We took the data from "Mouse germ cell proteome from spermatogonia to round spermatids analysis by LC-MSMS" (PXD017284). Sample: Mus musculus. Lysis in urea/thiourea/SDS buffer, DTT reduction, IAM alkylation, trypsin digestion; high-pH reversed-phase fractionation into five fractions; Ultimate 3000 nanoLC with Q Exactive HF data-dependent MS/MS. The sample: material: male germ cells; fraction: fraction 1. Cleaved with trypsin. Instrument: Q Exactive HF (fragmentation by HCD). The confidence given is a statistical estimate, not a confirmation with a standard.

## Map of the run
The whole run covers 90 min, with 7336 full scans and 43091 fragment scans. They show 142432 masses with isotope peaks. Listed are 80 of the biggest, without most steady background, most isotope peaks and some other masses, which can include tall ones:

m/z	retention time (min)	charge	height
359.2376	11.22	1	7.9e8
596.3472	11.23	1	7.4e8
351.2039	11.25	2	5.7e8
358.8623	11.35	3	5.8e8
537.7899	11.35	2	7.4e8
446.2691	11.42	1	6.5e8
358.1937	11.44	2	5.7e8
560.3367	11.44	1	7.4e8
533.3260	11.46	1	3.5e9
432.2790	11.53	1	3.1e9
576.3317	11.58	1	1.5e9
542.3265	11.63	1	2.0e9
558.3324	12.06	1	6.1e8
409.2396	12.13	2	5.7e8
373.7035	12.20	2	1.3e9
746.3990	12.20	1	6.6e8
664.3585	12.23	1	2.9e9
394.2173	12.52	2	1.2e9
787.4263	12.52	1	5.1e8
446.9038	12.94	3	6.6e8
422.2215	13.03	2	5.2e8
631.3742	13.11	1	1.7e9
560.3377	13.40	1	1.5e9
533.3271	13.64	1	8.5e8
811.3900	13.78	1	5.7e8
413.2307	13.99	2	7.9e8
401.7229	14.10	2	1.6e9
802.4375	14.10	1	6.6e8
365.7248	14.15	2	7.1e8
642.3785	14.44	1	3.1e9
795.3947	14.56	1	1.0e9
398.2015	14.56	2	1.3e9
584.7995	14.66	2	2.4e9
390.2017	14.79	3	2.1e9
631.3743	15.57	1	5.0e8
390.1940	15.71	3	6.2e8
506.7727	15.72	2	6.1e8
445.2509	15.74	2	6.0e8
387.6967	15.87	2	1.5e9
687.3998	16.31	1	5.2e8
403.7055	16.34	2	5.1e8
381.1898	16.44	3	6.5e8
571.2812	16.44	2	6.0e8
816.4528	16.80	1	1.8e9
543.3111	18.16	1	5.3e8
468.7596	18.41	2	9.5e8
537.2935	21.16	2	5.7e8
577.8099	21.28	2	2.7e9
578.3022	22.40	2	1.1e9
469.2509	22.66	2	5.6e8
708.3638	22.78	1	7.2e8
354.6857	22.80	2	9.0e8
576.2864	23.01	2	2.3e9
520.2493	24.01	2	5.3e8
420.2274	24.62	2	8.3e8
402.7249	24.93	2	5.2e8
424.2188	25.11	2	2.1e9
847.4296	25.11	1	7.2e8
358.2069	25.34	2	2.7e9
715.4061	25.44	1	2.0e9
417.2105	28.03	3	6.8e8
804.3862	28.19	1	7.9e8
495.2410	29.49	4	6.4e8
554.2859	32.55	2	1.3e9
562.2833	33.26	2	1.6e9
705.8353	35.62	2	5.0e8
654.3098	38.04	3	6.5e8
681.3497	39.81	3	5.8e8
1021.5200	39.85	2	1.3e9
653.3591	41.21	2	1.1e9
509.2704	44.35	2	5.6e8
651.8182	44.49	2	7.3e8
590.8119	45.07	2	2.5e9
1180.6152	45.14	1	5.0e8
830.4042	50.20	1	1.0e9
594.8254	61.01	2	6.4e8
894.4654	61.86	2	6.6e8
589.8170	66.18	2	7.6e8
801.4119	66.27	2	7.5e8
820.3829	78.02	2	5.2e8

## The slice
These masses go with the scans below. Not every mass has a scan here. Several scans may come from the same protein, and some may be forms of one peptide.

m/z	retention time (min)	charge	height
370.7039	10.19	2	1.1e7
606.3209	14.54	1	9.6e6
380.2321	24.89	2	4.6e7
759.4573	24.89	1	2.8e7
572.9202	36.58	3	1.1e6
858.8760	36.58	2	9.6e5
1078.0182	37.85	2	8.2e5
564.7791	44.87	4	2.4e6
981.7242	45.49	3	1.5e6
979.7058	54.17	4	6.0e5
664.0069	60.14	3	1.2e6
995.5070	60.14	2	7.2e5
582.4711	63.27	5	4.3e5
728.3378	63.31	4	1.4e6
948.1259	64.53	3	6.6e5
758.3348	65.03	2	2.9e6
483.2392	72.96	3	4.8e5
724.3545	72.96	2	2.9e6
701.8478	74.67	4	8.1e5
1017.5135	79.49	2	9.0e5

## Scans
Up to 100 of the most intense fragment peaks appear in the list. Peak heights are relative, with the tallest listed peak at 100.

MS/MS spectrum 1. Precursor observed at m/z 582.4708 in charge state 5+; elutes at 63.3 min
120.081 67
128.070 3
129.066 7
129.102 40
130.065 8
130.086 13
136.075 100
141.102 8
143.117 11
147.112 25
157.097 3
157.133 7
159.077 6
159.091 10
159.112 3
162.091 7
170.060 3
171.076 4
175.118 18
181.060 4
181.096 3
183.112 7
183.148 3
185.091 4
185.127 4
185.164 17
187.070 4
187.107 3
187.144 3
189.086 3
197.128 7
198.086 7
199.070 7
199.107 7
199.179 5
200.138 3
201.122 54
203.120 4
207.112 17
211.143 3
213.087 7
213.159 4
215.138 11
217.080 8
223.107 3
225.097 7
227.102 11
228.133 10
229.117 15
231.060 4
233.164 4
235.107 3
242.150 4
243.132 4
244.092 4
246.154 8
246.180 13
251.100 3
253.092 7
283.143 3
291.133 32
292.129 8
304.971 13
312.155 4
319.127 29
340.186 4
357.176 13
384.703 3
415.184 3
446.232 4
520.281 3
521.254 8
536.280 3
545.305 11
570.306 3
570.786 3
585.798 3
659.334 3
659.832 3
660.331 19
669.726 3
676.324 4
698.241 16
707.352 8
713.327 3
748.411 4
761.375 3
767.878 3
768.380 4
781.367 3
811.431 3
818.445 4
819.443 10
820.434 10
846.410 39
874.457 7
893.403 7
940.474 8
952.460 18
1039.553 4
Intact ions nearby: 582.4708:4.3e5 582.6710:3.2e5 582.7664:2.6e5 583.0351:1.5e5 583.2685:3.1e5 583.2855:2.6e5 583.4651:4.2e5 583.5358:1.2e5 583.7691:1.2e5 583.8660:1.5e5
Possible peptides: {"DLQSFYQLQSHYEEEHLEDRDVK": "90%"}
From: Rabenosyn-5 (Rbsn, Q80Y56)
Peak annotations:
- 120.08: F immonium
- 129.10: y1-H2O
- 130.09: y1-NH3
- 136.08: Y immonium
- 147.11: y1
- 201.12: a2
- 229.12: b2
- 246.18: y2
- 357.18: b3
- 570.79: y9 2+
- 676.32: y16 3+
- 761.38: y6
- 781.37: y12 2+
- 874.46: y7
- 893.40: y14 2+

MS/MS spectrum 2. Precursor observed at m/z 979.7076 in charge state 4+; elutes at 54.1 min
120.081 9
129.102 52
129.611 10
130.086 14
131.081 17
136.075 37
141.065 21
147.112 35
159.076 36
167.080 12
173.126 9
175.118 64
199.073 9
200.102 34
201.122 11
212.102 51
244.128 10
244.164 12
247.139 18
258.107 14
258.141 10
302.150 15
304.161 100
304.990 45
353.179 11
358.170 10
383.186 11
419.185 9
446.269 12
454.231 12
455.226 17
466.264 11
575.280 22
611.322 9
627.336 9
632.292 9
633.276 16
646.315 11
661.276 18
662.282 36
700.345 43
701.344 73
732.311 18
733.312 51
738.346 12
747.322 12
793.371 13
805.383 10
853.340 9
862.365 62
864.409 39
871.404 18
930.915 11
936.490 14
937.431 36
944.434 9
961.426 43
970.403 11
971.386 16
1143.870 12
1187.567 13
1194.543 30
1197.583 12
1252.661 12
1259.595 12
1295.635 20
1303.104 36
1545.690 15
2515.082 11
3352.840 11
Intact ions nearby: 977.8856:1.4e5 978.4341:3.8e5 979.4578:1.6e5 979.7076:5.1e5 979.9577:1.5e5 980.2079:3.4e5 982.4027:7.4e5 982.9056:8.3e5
Possible peptides: {"GTAQESQEAASHISPELNVSHPVHDVGAEGSFAGVDER via the M+1 peak": "90%"}
From: MAGE family member B6B1 (Mageb6b2, A2AHM1)
Peak annotations:
- 120.08: F immonium
- 131.08: a2
- 141.07: b2-H2O
- 159.08: b2
- 175.12: y1
- 212.10: b3-H2O
- 258.11: int. GAE
- 304.16: y2
- 358.17: b4
- 419.19: y3
- 575.28: y5
- 646.32: y6
- 793.37: y7
- 871.40: y17 2+
- 930.92: y18-H2O 2+
- 937.43: y9
- 1194.54: y12
- 1259.60: y24 2+
- 1303.10: y25 2+
- 1545.69: y15

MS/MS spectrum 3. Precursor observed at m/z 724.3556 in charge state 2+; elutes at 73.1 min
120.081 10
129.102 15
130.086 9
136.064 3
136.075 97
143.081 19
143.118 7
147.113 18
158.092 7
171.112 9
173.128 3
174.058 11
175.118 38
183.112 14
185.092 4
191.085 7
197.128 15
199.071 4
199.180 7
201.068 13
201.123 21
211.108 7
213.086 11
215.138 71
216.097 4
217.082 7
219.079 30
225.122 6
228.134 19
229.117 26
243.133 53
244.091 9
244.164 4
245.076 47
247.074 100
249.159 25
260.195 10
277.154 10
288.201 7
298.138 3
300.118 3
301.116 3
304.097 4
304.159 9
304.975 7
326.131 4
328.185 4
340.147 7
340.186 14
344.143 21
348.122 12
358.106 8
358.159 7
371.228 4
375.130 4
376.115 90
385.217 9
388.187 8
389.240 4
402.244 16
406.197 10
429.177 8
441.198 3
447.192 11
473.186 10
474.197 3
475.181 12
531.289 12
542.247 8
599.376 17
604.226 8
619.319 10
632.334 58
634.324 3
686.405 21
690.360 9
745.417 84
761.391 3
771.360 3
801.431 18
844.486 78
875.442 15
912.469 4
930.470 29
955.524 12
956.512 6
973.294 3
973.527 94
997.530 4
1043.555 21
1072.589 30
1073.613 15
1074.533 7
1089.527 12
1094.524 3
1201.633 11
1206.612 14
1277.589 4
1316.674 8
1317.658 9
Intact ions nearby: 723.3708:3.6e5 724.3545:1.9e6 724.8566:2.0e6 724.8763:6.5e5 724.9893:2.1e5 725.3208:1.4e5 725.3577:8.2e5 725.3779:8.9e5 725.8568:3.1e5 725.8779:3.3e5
Possible peptides: {"MDEVEVLTENLR": "99%"}
From: Rabenosyn-5 (Rbsn, Q80Y56)
Peak annotations:
- 158.09: y1-NH3
- 175.12: y1
- 197.13: int. LT-H2O
- 201.12: int. EV-CO
- 211.11: int. EV-H2O
- 215.14: int. LT
- 216.10: int. EN-CO
- 217.08: int. DE-CO
- 219.08: a2
- 228.13: int. NL
- 229.12: int. EV
- 244.09: int. EN
- 245.08: int. DE
- 247.07: b2
- 288.20: y2
- 326.13: int. DEV-H2O
- 328.19: int. VEV
- 340.15: int. EVE-H2O
- 344.14: int. DEV
- 348.12: a3
- 358.11: b3-H2O
- 358.16: int. EVE
- 376.12: b3
- 385.22: y3-NH3
- 402.24: y3
- 447.19: a4
- 473.19: int. DEVE
- 475.18: b4
- 531.29: y4
- 604.23: b5
- 632.33: y5
- 745.42: y6
- 844.49: y7
- 955.52: y8-H2O
- 973.53: y8
- 1072.59: y9
- 1201.63: y10
- 1316.67: y11
Probable co-eluting peptide: ELYLEDSPLELK, 2+, precursor 724.88. Ions: y1 147.11, b2 243.13, y2 260.20, y3 389.24, b3 406.20, y5 599.38, y6 686.41, y7 801.43, y8 930.47, y9 1043.56

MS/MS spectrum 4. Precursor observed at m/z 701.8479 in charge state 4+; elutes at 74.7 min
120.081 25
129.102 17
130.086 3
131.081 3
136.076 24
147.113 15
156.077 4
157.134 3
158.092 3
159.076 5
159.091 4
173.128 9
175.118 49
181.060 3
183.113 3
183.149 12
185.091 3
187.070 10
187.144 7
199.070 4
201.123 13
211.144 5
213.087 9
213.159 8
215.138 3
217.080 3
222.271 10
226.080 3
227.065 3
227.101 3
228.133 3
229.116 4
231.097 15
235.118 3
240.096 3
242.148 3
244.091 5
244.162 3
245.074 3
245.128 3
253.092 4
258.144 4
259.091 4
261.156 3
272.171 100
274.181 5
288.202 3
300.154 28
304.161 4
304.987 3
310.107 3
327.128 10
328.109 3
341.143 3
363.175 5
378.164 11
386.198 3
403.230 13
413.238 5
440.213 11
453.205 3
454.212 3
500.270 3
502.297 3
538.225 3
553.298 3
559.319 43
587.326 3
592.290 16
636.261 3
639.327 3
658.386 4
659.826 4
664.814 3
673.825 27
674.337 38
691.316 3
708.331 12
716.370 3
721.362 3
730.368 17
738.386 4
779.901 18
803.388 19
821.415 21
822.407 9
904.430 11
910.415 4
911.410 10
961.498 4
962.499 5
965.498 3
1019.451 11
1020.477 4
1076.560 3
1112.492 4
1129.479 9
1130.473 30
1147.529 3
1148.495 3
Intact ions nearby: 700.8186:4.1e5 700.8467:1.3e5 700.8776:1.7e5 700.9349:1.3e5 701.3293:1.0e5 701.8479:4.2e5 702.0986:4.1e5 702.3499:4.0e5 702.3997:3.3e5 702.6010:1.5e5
Possible peptides: {"HN[+0.9840]GIDGLIPHQYIVVQDTEDGVVER": "98%"}
From: SLIT-ROBO Rho GTPase-activating protein 2 (Srgap2, Q91Z67)
Peak annotations:
- 136.08: Y immonium
- 158.09: y1-NH3
- 175.12: y1
- 253.09: b2
- 304.16: y2
- 363.18: int. PHQ
- 386.20: y3-NH3
- 403.23: y3
- 502.30: y4
- 538.23: b5
- 553.30: b15 3+
- 559.32: y5
- 592.29: b11 2+
- 639.33: int. PHQYI
- 664.81: b12-H2O 2+
- 673.83: b12 2+
- 674.34: y6
- 708.33: b7
- 721.36: b13-H2O 2+
- 730.37: b13 2+
- 779.90: b14 2+
- 803.39: y7
- 821.42: b8
- 904.43: y8
- 1019.45: y9
- 1147.53: y10

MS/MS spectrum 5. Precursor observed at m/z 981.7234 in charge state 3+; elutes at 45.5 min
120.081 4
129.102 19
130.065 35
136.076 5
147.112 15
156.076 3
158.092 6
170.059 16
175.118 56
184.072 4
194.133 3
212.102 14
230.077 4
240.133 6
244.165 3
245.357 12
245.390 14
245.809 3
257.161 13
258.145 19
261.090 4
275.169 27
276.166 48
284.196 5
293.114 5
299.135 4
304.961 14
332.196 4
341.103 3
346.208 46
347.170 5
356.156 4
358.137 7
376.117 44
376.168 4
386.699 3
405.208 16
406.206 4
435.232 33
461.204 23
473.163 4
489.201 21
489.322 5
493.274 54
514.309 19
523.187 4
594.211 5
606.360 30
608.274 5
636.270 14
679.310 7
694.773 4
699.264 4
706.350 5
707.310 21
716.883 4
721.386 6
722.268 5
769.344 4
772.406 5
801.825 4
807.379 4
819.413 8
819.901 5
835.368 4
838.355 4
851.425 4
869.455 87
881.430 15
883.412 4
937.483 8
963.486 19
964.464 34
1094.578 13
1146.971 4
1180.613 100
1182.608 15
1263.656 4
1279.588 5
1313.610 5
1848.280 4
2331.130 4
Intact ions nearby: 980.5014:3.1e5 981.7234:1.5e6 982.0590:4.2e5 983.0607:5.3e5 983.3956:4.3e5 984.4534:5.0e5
Possible peptides: unknown

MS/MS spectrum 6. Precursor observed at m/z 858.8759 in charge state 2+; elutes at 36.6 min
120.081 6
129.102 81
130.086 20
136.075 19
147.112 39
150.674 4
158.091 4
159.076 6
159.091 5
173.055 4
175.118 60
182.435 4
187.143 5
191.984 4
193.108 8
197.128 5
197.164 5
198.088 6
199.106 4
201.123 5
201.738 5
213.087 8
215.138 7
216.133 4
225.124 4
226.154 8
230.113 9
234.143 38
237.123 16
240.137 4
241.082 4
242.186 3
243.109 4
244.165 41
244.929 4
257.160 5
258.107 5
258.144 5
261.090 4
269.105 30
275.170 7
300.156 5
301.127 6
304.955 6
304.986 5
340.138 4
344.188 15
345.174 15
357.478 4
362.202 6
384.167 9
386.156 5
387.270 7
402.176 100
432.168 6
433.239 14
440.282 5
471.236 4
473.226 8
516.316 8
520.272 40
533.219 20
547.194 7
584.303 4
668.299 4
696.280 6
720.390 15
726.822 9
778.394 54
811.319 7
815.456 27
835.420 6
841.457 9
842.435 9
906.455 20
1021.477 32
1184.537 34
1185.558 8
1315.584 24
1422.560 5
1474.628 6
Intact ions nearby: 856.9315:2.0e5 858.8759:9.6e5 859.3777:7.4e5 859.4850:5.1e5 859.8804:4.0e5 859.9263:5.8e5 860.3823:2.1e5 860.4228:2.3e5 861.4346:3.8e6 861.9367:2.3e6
Possible peptides: {"TYHMYN[+0.9840]ADSISAQSK": "99%"}
From: SLIT-ROBO Rho GTPase-activating protein 2 (Srgap2, Q91Z67)
Peak annotations:
- 129.10: y1-H2O
- 130.09: y1-NH3
- 136.08: Y immonium
- 147.11: y1
- 159.08: int. SA
- 201.12: int. SI
- 216.13: y2-H2O
- 234.14: y2
- 237.12: a2
- 269.11: int. HM
- 301.13: int. YH
- 344.19: y3-H2O
- 345.17: y3-NH3
- 362.20: y3
- 384.17: b3-H2O
- 402.18: b3
- 432.17: int. YHM
- 433.24: y4
- 520.27: y5
- 533.22: b4
- 547.19: int. HMYN[+0.9840]
- 696.28: b5
- 720.39: y7
- 726.82: y13 2+
- 811.32: b6
- 835.42: y8
- 906.46: y9
- 1021.48: y10
- 1184.54: y11
- 1315.58: y12

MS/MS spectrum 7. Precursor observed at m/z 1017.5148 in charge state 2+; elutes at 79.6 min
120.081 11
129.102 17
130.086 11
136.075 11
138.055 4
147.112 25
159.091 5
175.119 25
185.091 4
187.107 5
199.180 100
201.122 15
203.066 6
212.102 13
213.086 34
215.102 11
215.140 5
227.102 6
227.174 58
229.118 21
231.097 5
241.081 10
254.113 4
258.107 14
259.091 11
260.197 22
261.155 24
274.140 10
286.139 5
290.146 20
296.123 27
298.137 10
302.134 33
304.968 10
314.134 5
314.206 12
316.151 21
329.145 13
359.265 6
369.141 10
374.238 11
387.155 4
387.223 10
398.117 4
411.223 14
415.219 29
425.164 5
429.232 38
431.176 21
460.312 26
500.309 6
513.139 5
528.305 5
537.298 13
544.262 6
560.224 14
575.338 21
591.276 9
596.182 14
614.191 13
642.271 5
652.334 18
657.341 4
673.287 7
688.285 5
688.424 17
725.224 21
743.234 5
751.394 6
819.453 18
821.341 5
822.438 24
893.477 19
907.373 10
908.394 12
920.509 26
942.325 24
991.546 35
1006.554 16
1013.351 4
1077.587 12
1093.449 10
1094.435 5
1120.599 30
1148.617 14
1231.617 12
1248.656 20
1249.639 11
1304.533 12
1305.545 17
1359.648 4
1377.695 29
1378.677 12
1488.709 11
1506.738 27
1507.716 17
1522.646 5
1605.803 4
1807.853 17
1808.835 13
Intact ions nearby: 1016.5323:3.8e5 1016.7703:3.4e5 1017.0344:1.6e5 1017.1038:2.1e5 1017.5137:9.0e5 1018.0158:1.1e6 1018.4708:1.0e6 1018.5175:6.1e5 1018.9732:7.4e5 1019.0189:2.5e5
Possible peptides: {"IISDVEEQEATMLDTVIK": "99%"}
From: Eukaryotic translation initiation factor 2-alpha kinase 3 (Eif2ak3, Q9Z2B5)
Peak annotations:
- 129.10: y1-H2O
- 130.09: y1-NH3
- 147.11: y1
- 199.18: a2
- 227.17: b2
- 260.20: y2
- 298.14: int. ISD-H2O
- 302.13: int. SDV
- 314.21: b3
- 316.15: int. ISD
- 329.15: int. QEA
- 359.27: y3
- 411.22: b4-H2O
- 415.22: int. ISDV
- 429.23: b4
- 431.18: int. SDVE
- 460.31: y4
- 500.31: a5
- 528.31: b5
- 575.34: y5
- 657.34: b6
- 688.42: y6
- 819.45: y7
- 920.51: y8
- 991.55: y9
- 1120.60: y10
- 1231.62: y11-NH3
- 1248.66: y11
- 1377.70: y12
- 1488.71: y13-H2O
- 1506.74: y13
- 1605.80: y14
- 1807.85: y16

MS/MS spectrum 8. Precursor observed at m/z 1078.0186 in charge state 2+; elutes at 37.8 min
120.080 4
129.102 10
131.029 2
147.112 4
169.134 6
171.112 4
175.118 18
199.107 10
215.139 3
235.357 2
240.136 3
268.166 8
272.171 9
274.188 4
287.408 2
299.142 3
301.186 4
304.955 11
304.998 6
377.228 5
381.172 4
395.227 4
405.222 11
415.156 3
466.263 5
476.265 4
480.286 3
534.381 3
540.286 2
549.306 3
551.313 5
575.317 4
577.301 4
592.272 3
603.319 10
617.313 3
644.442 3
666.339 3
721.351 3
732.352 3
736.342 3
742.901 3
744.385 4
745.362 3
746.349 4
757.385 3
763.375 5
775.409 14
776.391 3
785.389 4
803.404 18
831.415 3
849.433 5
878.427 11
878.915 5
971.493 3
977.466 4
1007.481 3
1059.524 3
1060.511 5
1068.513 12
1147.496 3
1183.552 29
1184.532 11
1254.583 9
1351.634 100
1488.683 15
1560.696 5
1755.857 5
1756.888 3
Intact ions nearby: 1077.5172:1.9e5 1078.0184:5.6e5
Possible peptides: {"EAPTPVAHPAPGGPEEQWQR via the M+1 peak": "90%"}
From: Zinc finger protein 512B (Zfp512b, B7ZCR6)
Peak annotations:
- 171.11: int. VA
- 175.12: y1
- 199.11: int. PT
- 268.17: int. PVA
- 381.17: b4-H2O
- 395.23: int. PTPV
- 405.22: int. PVAH
- 466.26: int. PTPVA
- 577.30: b6-H2O
- 592.27: y10 2+
- 603.32: int. PTPVAH
- 617.31: y4
- 666.34: b7
- 736.34: y13-NH3 2+
- 746.35: y5
- 775.41: a8
- 785.39: b8-H2O
- 803.40: b8
- 878.43: y16 2+
- 971.49: b10
- 977.47: y18 2+
- 1068.51: precursor-H2O 2+
- 1183.55: y10
- 1254.58: y11
- 1351.63: y12
- 1488.68: y13
- 1755.86: y16

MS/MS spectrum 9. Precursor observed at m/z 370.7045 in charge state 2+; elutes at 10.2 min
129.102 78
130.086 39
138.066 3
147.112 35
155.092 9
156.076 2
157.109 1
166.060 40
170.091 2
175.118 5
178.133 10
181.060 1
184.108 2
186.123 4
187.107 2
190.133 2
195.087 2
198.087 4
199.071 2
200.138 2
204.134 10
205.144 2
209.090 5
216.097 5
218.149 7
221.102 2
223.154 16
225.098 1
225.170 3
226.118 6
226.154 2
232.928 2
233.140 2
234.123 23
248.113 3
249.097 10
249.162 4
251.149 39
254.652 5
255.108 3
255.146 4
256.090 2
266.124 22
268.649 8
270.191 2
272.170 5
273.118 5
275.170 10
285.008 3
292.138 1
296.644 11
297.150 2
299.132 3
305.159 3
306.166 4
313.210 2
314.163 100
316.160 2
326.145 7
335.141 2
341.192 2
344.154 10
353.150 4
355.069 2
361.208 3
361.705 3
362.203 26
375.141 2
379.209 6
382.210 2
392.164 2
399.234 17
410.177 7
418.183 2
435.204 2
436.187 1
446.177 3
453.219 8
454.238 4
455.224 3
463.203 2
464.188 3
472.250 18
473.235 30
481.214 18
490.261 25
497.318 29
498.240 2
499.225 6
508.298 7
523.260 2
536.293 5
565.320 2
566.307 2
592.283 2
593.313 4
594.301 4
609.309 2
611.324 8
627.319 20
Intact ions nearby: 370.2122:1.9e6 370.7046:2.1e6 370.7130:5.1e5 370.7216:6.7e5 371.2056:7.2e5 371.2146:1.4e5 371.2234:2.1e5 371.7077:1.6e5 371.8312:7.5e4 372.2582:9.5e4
Possible peptides: {"IHQSGAK": "99%"}
From: T-complex protein 1 subunit eta (Cct7, P80313)
Peak annotations:
- 129.10: y1-H2O
- 130.09: y1-NH3
- 147.11: y1
- 198.09: int. QS-H2O
- 200.14: y2-H2O
- 216.10: int. QS
- 218.15: y2
- 223.15: a2
- 233.14: b2-H2O
- 251.15: b2
- 255.11: int. QSG-H2O
- 266.12: int. HQ
- 273.12: int. QSG
- 275.17: y3
- 305.16: y6-H2O 2+
- 314.16: y6 2+
- 344.15: int. QSGA
- 362.20: y4
- 379.21: b3
- 410.18: int. HQSG
- 472.25: y5-H2O
- 473.24: y5-NH3
- 490.26: y5
- 523.26: b5
- 594.30: b6
- 609.31: y6-H2O
- 627.32: y6

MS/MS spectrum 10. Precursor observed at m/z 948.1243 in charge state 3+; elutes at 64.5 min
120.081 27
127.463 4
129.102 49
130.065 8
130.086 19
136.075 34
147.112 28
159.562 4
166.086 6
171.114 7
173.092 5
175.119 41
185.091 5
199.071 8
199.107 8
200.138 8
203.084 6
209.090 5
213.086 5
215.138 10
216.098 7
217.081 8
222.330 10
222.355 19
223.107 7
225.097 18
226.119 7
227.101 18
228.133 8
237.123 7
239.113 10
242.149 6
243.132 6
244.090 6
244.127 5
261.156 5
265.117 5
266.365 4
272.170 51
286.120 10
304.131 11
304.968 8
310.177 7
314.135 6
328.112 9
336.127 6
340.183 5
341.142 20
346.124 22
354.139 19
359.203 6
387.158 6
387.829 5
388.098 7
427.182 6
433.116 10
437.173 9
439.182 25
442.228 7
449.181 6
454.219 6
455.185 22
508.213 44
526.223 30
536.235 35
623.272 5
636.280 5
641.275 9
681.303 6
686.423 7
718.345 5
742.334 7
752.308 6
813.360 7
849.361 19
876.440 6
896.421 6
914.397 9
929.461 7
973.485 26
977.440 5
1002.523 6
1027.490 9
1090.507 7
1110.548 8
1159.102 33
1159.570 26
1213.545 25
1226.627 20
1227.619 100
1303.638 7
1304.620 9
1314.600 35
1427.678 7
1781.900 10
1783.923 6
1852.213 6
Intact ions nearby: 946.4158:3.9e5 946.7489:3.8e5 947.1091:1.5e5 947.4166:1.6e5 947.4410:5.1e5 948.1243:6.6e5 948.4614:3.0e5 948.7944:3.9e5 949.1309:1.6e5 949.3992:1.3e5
Possible peptides: {"SEHTAPPPEDPTDKIPEAEDLLGVER": "90%"}
From: Zinc finger protein 512B (Zfp512b, B7ZCR6)
Peak annotations:
- 175.12: y1
- 199.07: b2-H2O
- 217.08: b2
- 314.14: int. DPT
- 336.13: b3-H2O
- 340.18: int. IPE
- 354.14: b3
- 427.18: int. PEAE
- 437.17: b4-H2O
- 439.18: int. PPED
- 442.23: int. PTDK
- 455.19: b4
- 508.21: b5-H2O
- 526.22: b5
- 536.24: int. PPPED
- 623.27: b6
- 686.42: y6
- 1110.55: y20 2+
- 1159.10: y21 2+
- 1227.62: y11
- 1781.90: y16
Probable co-eluting peptide: MATYLTGELTATSEDYK, 2+, precursor 947.44. Ions: y1 147.11, b2 203.08, b3 304.13, y2 310.18, y5 641.28, y7 813.36, y9 1027.49, y12 1314.60, y13 1427.68

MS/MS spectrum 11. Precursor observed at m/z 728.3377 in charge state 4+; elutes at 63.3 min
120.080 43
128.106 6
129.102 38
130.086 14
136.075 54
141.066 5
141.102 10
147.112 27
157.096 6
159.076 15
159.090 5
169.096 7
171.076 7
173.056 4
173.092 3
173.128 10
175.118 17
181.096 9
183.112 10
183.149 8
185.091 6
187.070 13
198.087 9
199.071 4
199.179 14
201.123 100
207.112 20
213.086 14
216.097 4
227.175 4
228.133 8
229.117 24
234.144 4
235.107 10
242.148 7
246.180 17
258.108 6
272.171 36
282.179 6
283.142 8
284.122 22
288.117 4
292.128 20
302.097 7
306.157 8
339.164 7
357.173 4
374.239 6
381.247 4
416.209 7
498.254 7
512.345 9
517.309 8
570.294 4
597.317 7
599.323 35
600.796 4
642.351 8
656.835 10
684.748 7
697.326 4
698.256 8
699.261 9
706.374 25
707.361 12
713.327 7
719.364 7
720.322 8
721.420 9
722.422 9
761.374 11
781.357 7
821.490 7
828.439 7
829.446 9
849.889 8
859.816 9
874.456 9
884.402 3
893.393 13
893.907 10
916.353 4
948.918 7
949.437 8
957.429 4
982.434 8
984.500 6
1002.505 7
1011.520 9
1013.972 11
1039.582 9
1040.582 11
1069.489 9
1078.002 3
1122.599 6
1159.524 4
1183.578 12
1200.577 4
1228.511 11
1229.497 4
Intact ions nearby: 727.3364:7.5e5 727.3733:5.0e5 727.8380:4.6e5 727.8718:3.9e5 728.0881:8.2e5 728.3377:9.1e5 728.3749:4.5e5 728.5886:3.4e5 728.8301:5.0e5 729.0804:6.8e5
Possible peptides: {"DLQSFYQLQSHYEEEHLEDRDVK via the M+2 peak": "99%"}
From: Rabenosyn-5 (Rbsn, Q80Y56)
Peak annotations:
- 120.08: F immonium
- 129.10: y1-H2O
- 130.09: y1-NH3
- 136.08: Y immonium
- 147.11: y1
- 201.12: a2
- 229.12: b2
- 246.18: y2
- 339.16: b3-H2O
- 357.17: b3
- 517.31: y4
- 761.37: y6
- 781.36: y12 2+
- 849.89: y13 2+
- 874.46: y7
- 884.40: y14-H2O 2+
- 893.39: y14 2+
- 948.92: y15-NH3 2+
- 957.43: y15 2+
- 1011.52: y8
- 1013.97: y16 2+
- 1069.49: y17-NH3 2+
- 1078.00: y17 2+
- 1159.52: y18 2+

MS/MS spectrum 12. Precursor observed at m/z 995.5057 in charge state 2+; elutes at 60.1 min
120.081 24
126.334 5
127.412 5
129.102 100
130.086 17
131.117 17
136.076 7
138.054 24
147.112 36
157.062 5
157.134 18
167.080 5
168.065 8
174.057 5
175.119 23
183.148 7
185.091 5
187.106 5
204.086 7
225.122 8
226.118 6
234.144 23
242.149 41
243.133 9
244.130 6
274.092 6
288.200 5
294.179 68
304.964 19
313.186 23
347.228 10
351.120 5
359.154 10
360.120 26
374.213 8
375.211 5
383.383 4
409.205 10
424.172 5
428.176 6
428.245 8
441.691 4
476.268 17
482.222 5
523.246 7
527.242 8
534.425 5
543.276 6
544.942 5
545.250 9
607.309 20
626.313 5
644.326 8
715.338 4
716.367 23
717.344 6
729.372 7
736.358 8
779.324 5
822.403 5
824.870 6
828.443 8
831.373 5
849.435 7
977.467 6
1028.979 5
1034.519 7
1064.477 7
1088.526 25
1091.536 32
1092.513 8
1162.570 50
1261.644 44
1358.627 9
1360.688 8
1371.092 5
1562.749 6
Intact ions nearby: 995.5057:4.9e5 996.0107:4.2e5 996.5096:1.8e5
Possible peptides: {"AIKN[+0.9840]DSVVAGGGAIEMELSK": "90%"}
From: T-complex protein 1 subunit eta (Cct7, P80313)
Peak annotations:
- 129.10: y1-H2O
- 130.09: y1-NH3
- 147.11: y1
- 157.13: a2
- 234.14: y2
- 242.15: int. GAI
- 347.23: y3
- 359.15: int. KN[+0.9840]D
- 428.25: b4
- 476.27: y4
- 543.28: b5
- 607.31: y5
- 729.37: b7
- 736.36: y6
- 822.40: b17 2+
- 828.44: b8
- 849.44: y7
- 1034.52: y10
- 1091.54: y11
- 1162.57: y12
- 1261.64: y13
- 1360.69: y14
- 1562.75: y16

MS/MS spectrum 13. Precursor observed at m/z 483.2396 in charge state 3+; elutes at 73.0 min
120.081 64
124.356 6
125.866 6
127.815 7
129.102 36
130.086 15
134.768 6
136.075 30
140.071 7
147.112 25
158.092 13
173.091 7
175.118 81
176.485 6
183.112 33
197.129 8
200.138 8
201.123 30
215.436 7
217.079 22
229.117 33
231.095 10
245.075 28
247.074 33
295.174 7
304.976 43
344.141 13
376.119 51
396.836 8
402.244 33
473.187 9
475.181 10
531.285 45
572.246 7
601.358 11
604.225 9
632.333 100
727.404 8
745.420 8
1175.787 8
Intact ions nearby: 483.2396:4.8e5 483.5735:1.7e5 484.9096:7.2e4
Same neutral mass as scan 3, at another charge and at about the same time. Shared peaks include that scan's b3, b4, b5, y1, y3, y4, y5 and y6.
Possible peptides: {"MDEVEVLTENLR": "99%"}
From: Rabenosyn-5 (Rbsn, Q80Y56)
Peak annotations:
- 158.09: y1-NH3
- 175.12: y1
- 201.12: int. EV-CO
- 217.08: int. DE-CO
- 229.12: int. EV
- 231.10: int. TE
- 245.08: int. DE
- 247.07: b2
- 344.14: int. DEV
- 376.12: b3
- 402.24: y3
- 473.19: int. DEVE
- 475.18: b4
- 531.29: y4
- 604.23: b5
- 632.33: y5
- 727.40: y6-H2O
- 745.42: y6

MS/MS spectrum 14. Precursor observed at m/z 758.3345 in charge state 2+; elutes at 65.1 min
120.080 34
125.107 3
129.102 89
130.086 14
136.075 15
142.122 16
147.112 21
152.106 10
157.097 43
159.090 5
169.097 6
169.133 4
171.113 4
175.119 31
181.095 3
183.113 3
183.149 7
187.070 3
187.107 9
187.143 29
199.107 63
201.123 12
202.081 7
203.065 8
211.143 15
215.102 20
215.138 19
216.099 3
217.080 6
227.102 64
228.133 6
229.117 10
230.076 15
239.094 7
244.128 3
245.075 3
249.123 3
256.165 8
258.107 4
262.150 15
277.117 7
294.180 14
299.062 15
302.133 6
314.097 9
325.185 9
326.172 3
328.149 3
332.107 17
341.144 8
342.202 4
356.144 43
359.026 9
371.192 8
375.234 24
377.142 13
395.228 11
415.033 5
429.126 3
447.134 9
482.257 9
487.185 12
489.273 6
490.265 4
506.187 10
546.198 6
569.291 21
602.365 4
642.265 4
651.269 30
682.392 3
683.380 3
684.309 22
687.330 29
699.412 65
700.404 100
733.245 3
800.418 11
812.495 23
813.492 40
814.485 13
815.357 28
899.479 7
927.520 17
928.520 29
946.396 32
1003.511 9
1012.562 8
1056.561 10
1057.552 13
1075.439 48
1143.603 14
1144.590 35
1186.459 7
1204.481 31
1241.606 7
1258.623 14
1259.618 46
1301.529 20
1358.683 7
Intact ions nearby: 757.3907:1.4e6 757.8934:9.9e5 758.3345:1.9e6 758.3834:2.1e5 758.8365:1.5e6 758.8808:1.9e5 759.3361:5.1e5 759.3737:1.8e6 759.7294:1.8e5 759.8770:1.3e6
Possible peptides: {"LTPEEMMDSSTFK": "99%"}
From: Nipped-B-like protein (Nipbl, Q6KCD5)
Peak annotations:
- 120.08: F immonium
- 129.10: y1-H2O
- 130.09: y1-NH3
- 147.11: y1
- 187.14: a2
- 215.14: b2
- 294.18: y2
- 328.15: int. TPE
- 356.14: int. PEE
- 395.23: y3
- 482.26: y4
- 487.19: int. PEEM
- 569.29: y5
- 642.27: y11-H2O 2+
- 651.27: y11 2+
- 733.25: int. PEEMMD
- 815.36: y7
- 946.40: y8
- 1075.44: y9
- 1186.46: y10-H2O
- 1204.48: y10
- 1301.53: y11

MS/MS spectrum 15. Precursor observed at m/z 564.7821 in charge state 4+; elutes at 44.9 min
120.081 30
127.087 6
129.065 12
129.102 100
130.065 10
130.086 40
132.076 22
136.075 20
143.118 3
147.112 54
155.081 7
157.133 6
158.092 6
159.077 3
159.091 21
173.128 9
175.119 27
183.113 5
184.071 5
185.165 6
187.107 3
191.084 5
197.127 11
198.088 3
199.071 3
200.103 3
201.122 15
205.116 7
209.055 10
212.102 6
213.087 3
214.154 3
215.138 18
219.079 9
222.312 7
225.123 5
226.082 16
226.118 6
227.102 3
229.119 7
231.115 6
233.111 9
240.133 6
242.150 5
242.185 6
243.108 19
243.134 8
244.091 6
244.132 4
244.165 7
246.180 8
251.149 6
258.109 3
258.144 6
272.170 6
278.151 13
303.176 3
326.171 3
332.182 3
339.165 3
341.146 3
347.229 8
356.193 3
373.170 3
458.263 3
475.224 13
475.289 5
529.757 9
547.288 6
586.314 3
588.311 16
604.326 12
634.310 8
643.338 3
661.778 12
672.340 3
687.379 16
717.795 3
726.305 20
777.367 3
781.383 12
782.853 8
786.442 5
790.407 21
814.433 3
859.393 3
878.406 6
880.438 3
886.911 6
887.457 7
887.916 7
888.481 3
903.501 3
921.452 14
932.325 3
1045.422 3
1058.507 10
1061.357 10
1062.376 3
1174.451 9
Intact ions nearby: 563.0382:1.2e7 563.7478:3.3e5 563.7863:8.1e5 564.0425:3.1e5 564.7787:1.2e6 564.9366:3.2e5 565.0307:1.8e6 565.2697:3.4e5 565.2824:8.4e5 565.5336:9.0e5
Possible peptides: {"NQLKEDQDKVHMWEQTVK": "99%"}
From: Structural maintenance of chromosomes protein 1A (Smc1a, Q9CU62)
Peak annotations:
- 129.10: y1-H2O
- 130.09: y1-NH3
- 147.11: y1
- 159.09: W immonium
- 226.08: b2-NH3
- 243.11: b2
- 246.18: y2
- 339.17: b3-NH3
- 347.23: y3
- 356.19: b3
- 373.17: int. KED
- 458.26: y4-NH3
- 475.29: y4
- 529.76: y8 2+
- 586.31: y5-H2O
- 604.33: y5
- 634.31: y15 3+
- 643.34: y10 2+
- 790.41: y6
- 878.41: y14-NH3 2+
- 886.91: y14 2+
- 921.45: y7
- 1058.51: y8

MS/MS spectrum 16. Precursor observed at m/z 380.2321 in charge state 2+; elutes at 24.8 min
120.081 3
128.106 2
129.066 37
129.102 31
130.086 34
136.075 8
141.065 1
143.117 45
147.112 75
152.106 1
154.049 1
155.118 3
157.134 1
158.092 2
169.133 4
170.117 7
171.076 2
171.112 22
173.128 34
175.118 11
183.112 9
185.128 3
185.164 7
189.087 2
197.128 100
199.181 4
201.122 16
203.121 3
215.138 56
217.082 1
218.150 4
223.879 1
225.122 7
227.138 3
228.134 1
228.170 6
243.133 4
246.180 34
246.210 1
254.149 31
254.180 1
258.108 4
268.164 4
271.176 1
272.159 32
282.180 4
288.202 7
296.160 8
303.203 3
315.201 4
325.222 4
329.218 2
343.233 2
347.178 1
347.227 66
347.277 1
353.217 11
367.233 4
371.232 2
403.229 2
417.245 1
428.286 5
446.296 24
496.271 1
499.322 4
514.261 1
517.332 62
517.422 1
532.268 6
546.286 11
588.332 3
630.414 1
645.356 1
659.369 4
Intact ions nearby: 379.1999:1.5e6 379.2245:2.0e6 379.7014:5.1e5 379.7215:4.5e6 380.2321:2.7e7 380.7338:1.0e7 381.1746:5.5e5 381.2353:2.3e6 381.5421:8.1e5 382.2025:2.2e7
Possible peptides: {"EIAVTVK": "99%"}
From: T-complex protein 1 subunit eta (Cct7, P80313)
Peak annotations:
- 129.10: y1-H2O
- 130.09: y1-NH3
- 143.12: int. AV-CO
- 147.11: y1
- 157.13: int. IA-CO
- 171.11: int. AV
- 173.13: int. VT-CO
- 183.11: int. VT-H2O
- 185.13: int. IA
- 201.12: int. VT
- 215.14: a2
- 225.12: b2-H2O
- 228.17: y2-H2O
- 243.13: b2
- 246.18: y2
- 254.15: int. AVT-H2O
- 272.16: int. AVT
- 296.16: b3-H2O
- 329.22: y3-H2O
- 347.23: y3
- 371.23: precursor-H2O 2+
- 428.29: y4-H2O
- 446.30: y4
- 496.27: b5-H2O
- 499.32: y5-H2O
- 517.33: y5
- 630.41: y6

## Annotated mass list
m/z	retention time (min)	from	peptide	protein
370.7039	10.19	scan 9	IHQSGAK	Cct7
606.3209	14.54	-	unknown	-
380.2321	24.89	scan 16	EIAVTVK	Cct7
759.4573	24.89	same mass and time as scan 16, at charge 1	EIAVTVK	Cct7
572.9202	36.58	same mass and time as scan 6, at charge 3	TYHMYN[+0.9840]ADSISAQSK	Srgap2
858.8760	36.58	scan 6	TYHMYN[+0.9840]ADSISAQSK	Srgap2
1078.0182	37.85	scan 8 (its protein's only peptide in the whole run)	EAPTPVAHPAPGGPEEQWQR via the M+1 peak	Zfp512b (rests on one peptide)
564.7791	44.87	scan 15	NQLKEDQDKVHMWEQTVK	Smc1a
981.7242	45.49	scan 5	unknown	-
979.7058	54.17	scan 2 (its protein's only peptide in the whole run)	GTAQESQEAASHISPELNVSHPVHDVGAEGSFAGVDER via the M+1 peak	Mageb6b2 (rests on one peptide)
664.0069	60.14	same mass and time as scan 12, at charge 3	AIKN[+0.9840]DSVVAGGGAIEMELSK	Cct7
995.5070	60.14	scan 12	AIKN[+0.9840]DSVVAGGGAIEMELSK	Cct7
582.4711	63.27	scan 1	DLQSFYQLQSHYEEEHLEDRDVK	Rbsn
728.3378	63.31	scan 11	DLQSFYQLQSHYEEEHLEDRDVK via the M+2 peak	Rbsn
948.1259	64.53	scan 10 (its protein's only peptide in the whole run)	SEHTAPPPEDPTDKIPEAEDLLGVER	Zfp512b (rests on one peptide)
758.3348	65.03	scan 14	LTPEEMMDSSTFK	Nipbl
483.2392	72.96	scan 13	MDEVEVLTENLR	Rbsn
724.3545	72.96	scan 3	MDEVEVLTENLR	Rbsn
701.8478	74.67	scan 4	HN[+0.9840]GIDGLIPHQYIVVQDTEDGVVER	Srgap2
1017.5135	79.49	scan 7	IISDVEEQEATMLDTVIK	Eif2ak3

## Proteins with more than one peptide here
- Scans 1, 3, 11 and 13: 2 peptides of Rabenosyn-5 (Rbsn, Q80Y56). These scans cover residues 22-44 and 758-769 of its 783 residues.
- Scans 4 and 6: 2 peptides of SLIT-ROBO Rho GTPase-activating protein 2 (Srgap2, Q91Z67). These scans cover residues 166-180 and 770-794 of its 1071 residues.
- Scans 8 and 10: 2 peptides of Zinc finger protein 512B (Zfp512b, B7ZCR6). These scans cover residues 460-479 and 628-653 of its 869 residues.
- Scans 9, 12 and 16: 3 peptides of T-complex protein 1 subunit eta (Cct7, P80313). These scans cover residues 138-144, 281-287 and 399-418 of its 544 residues.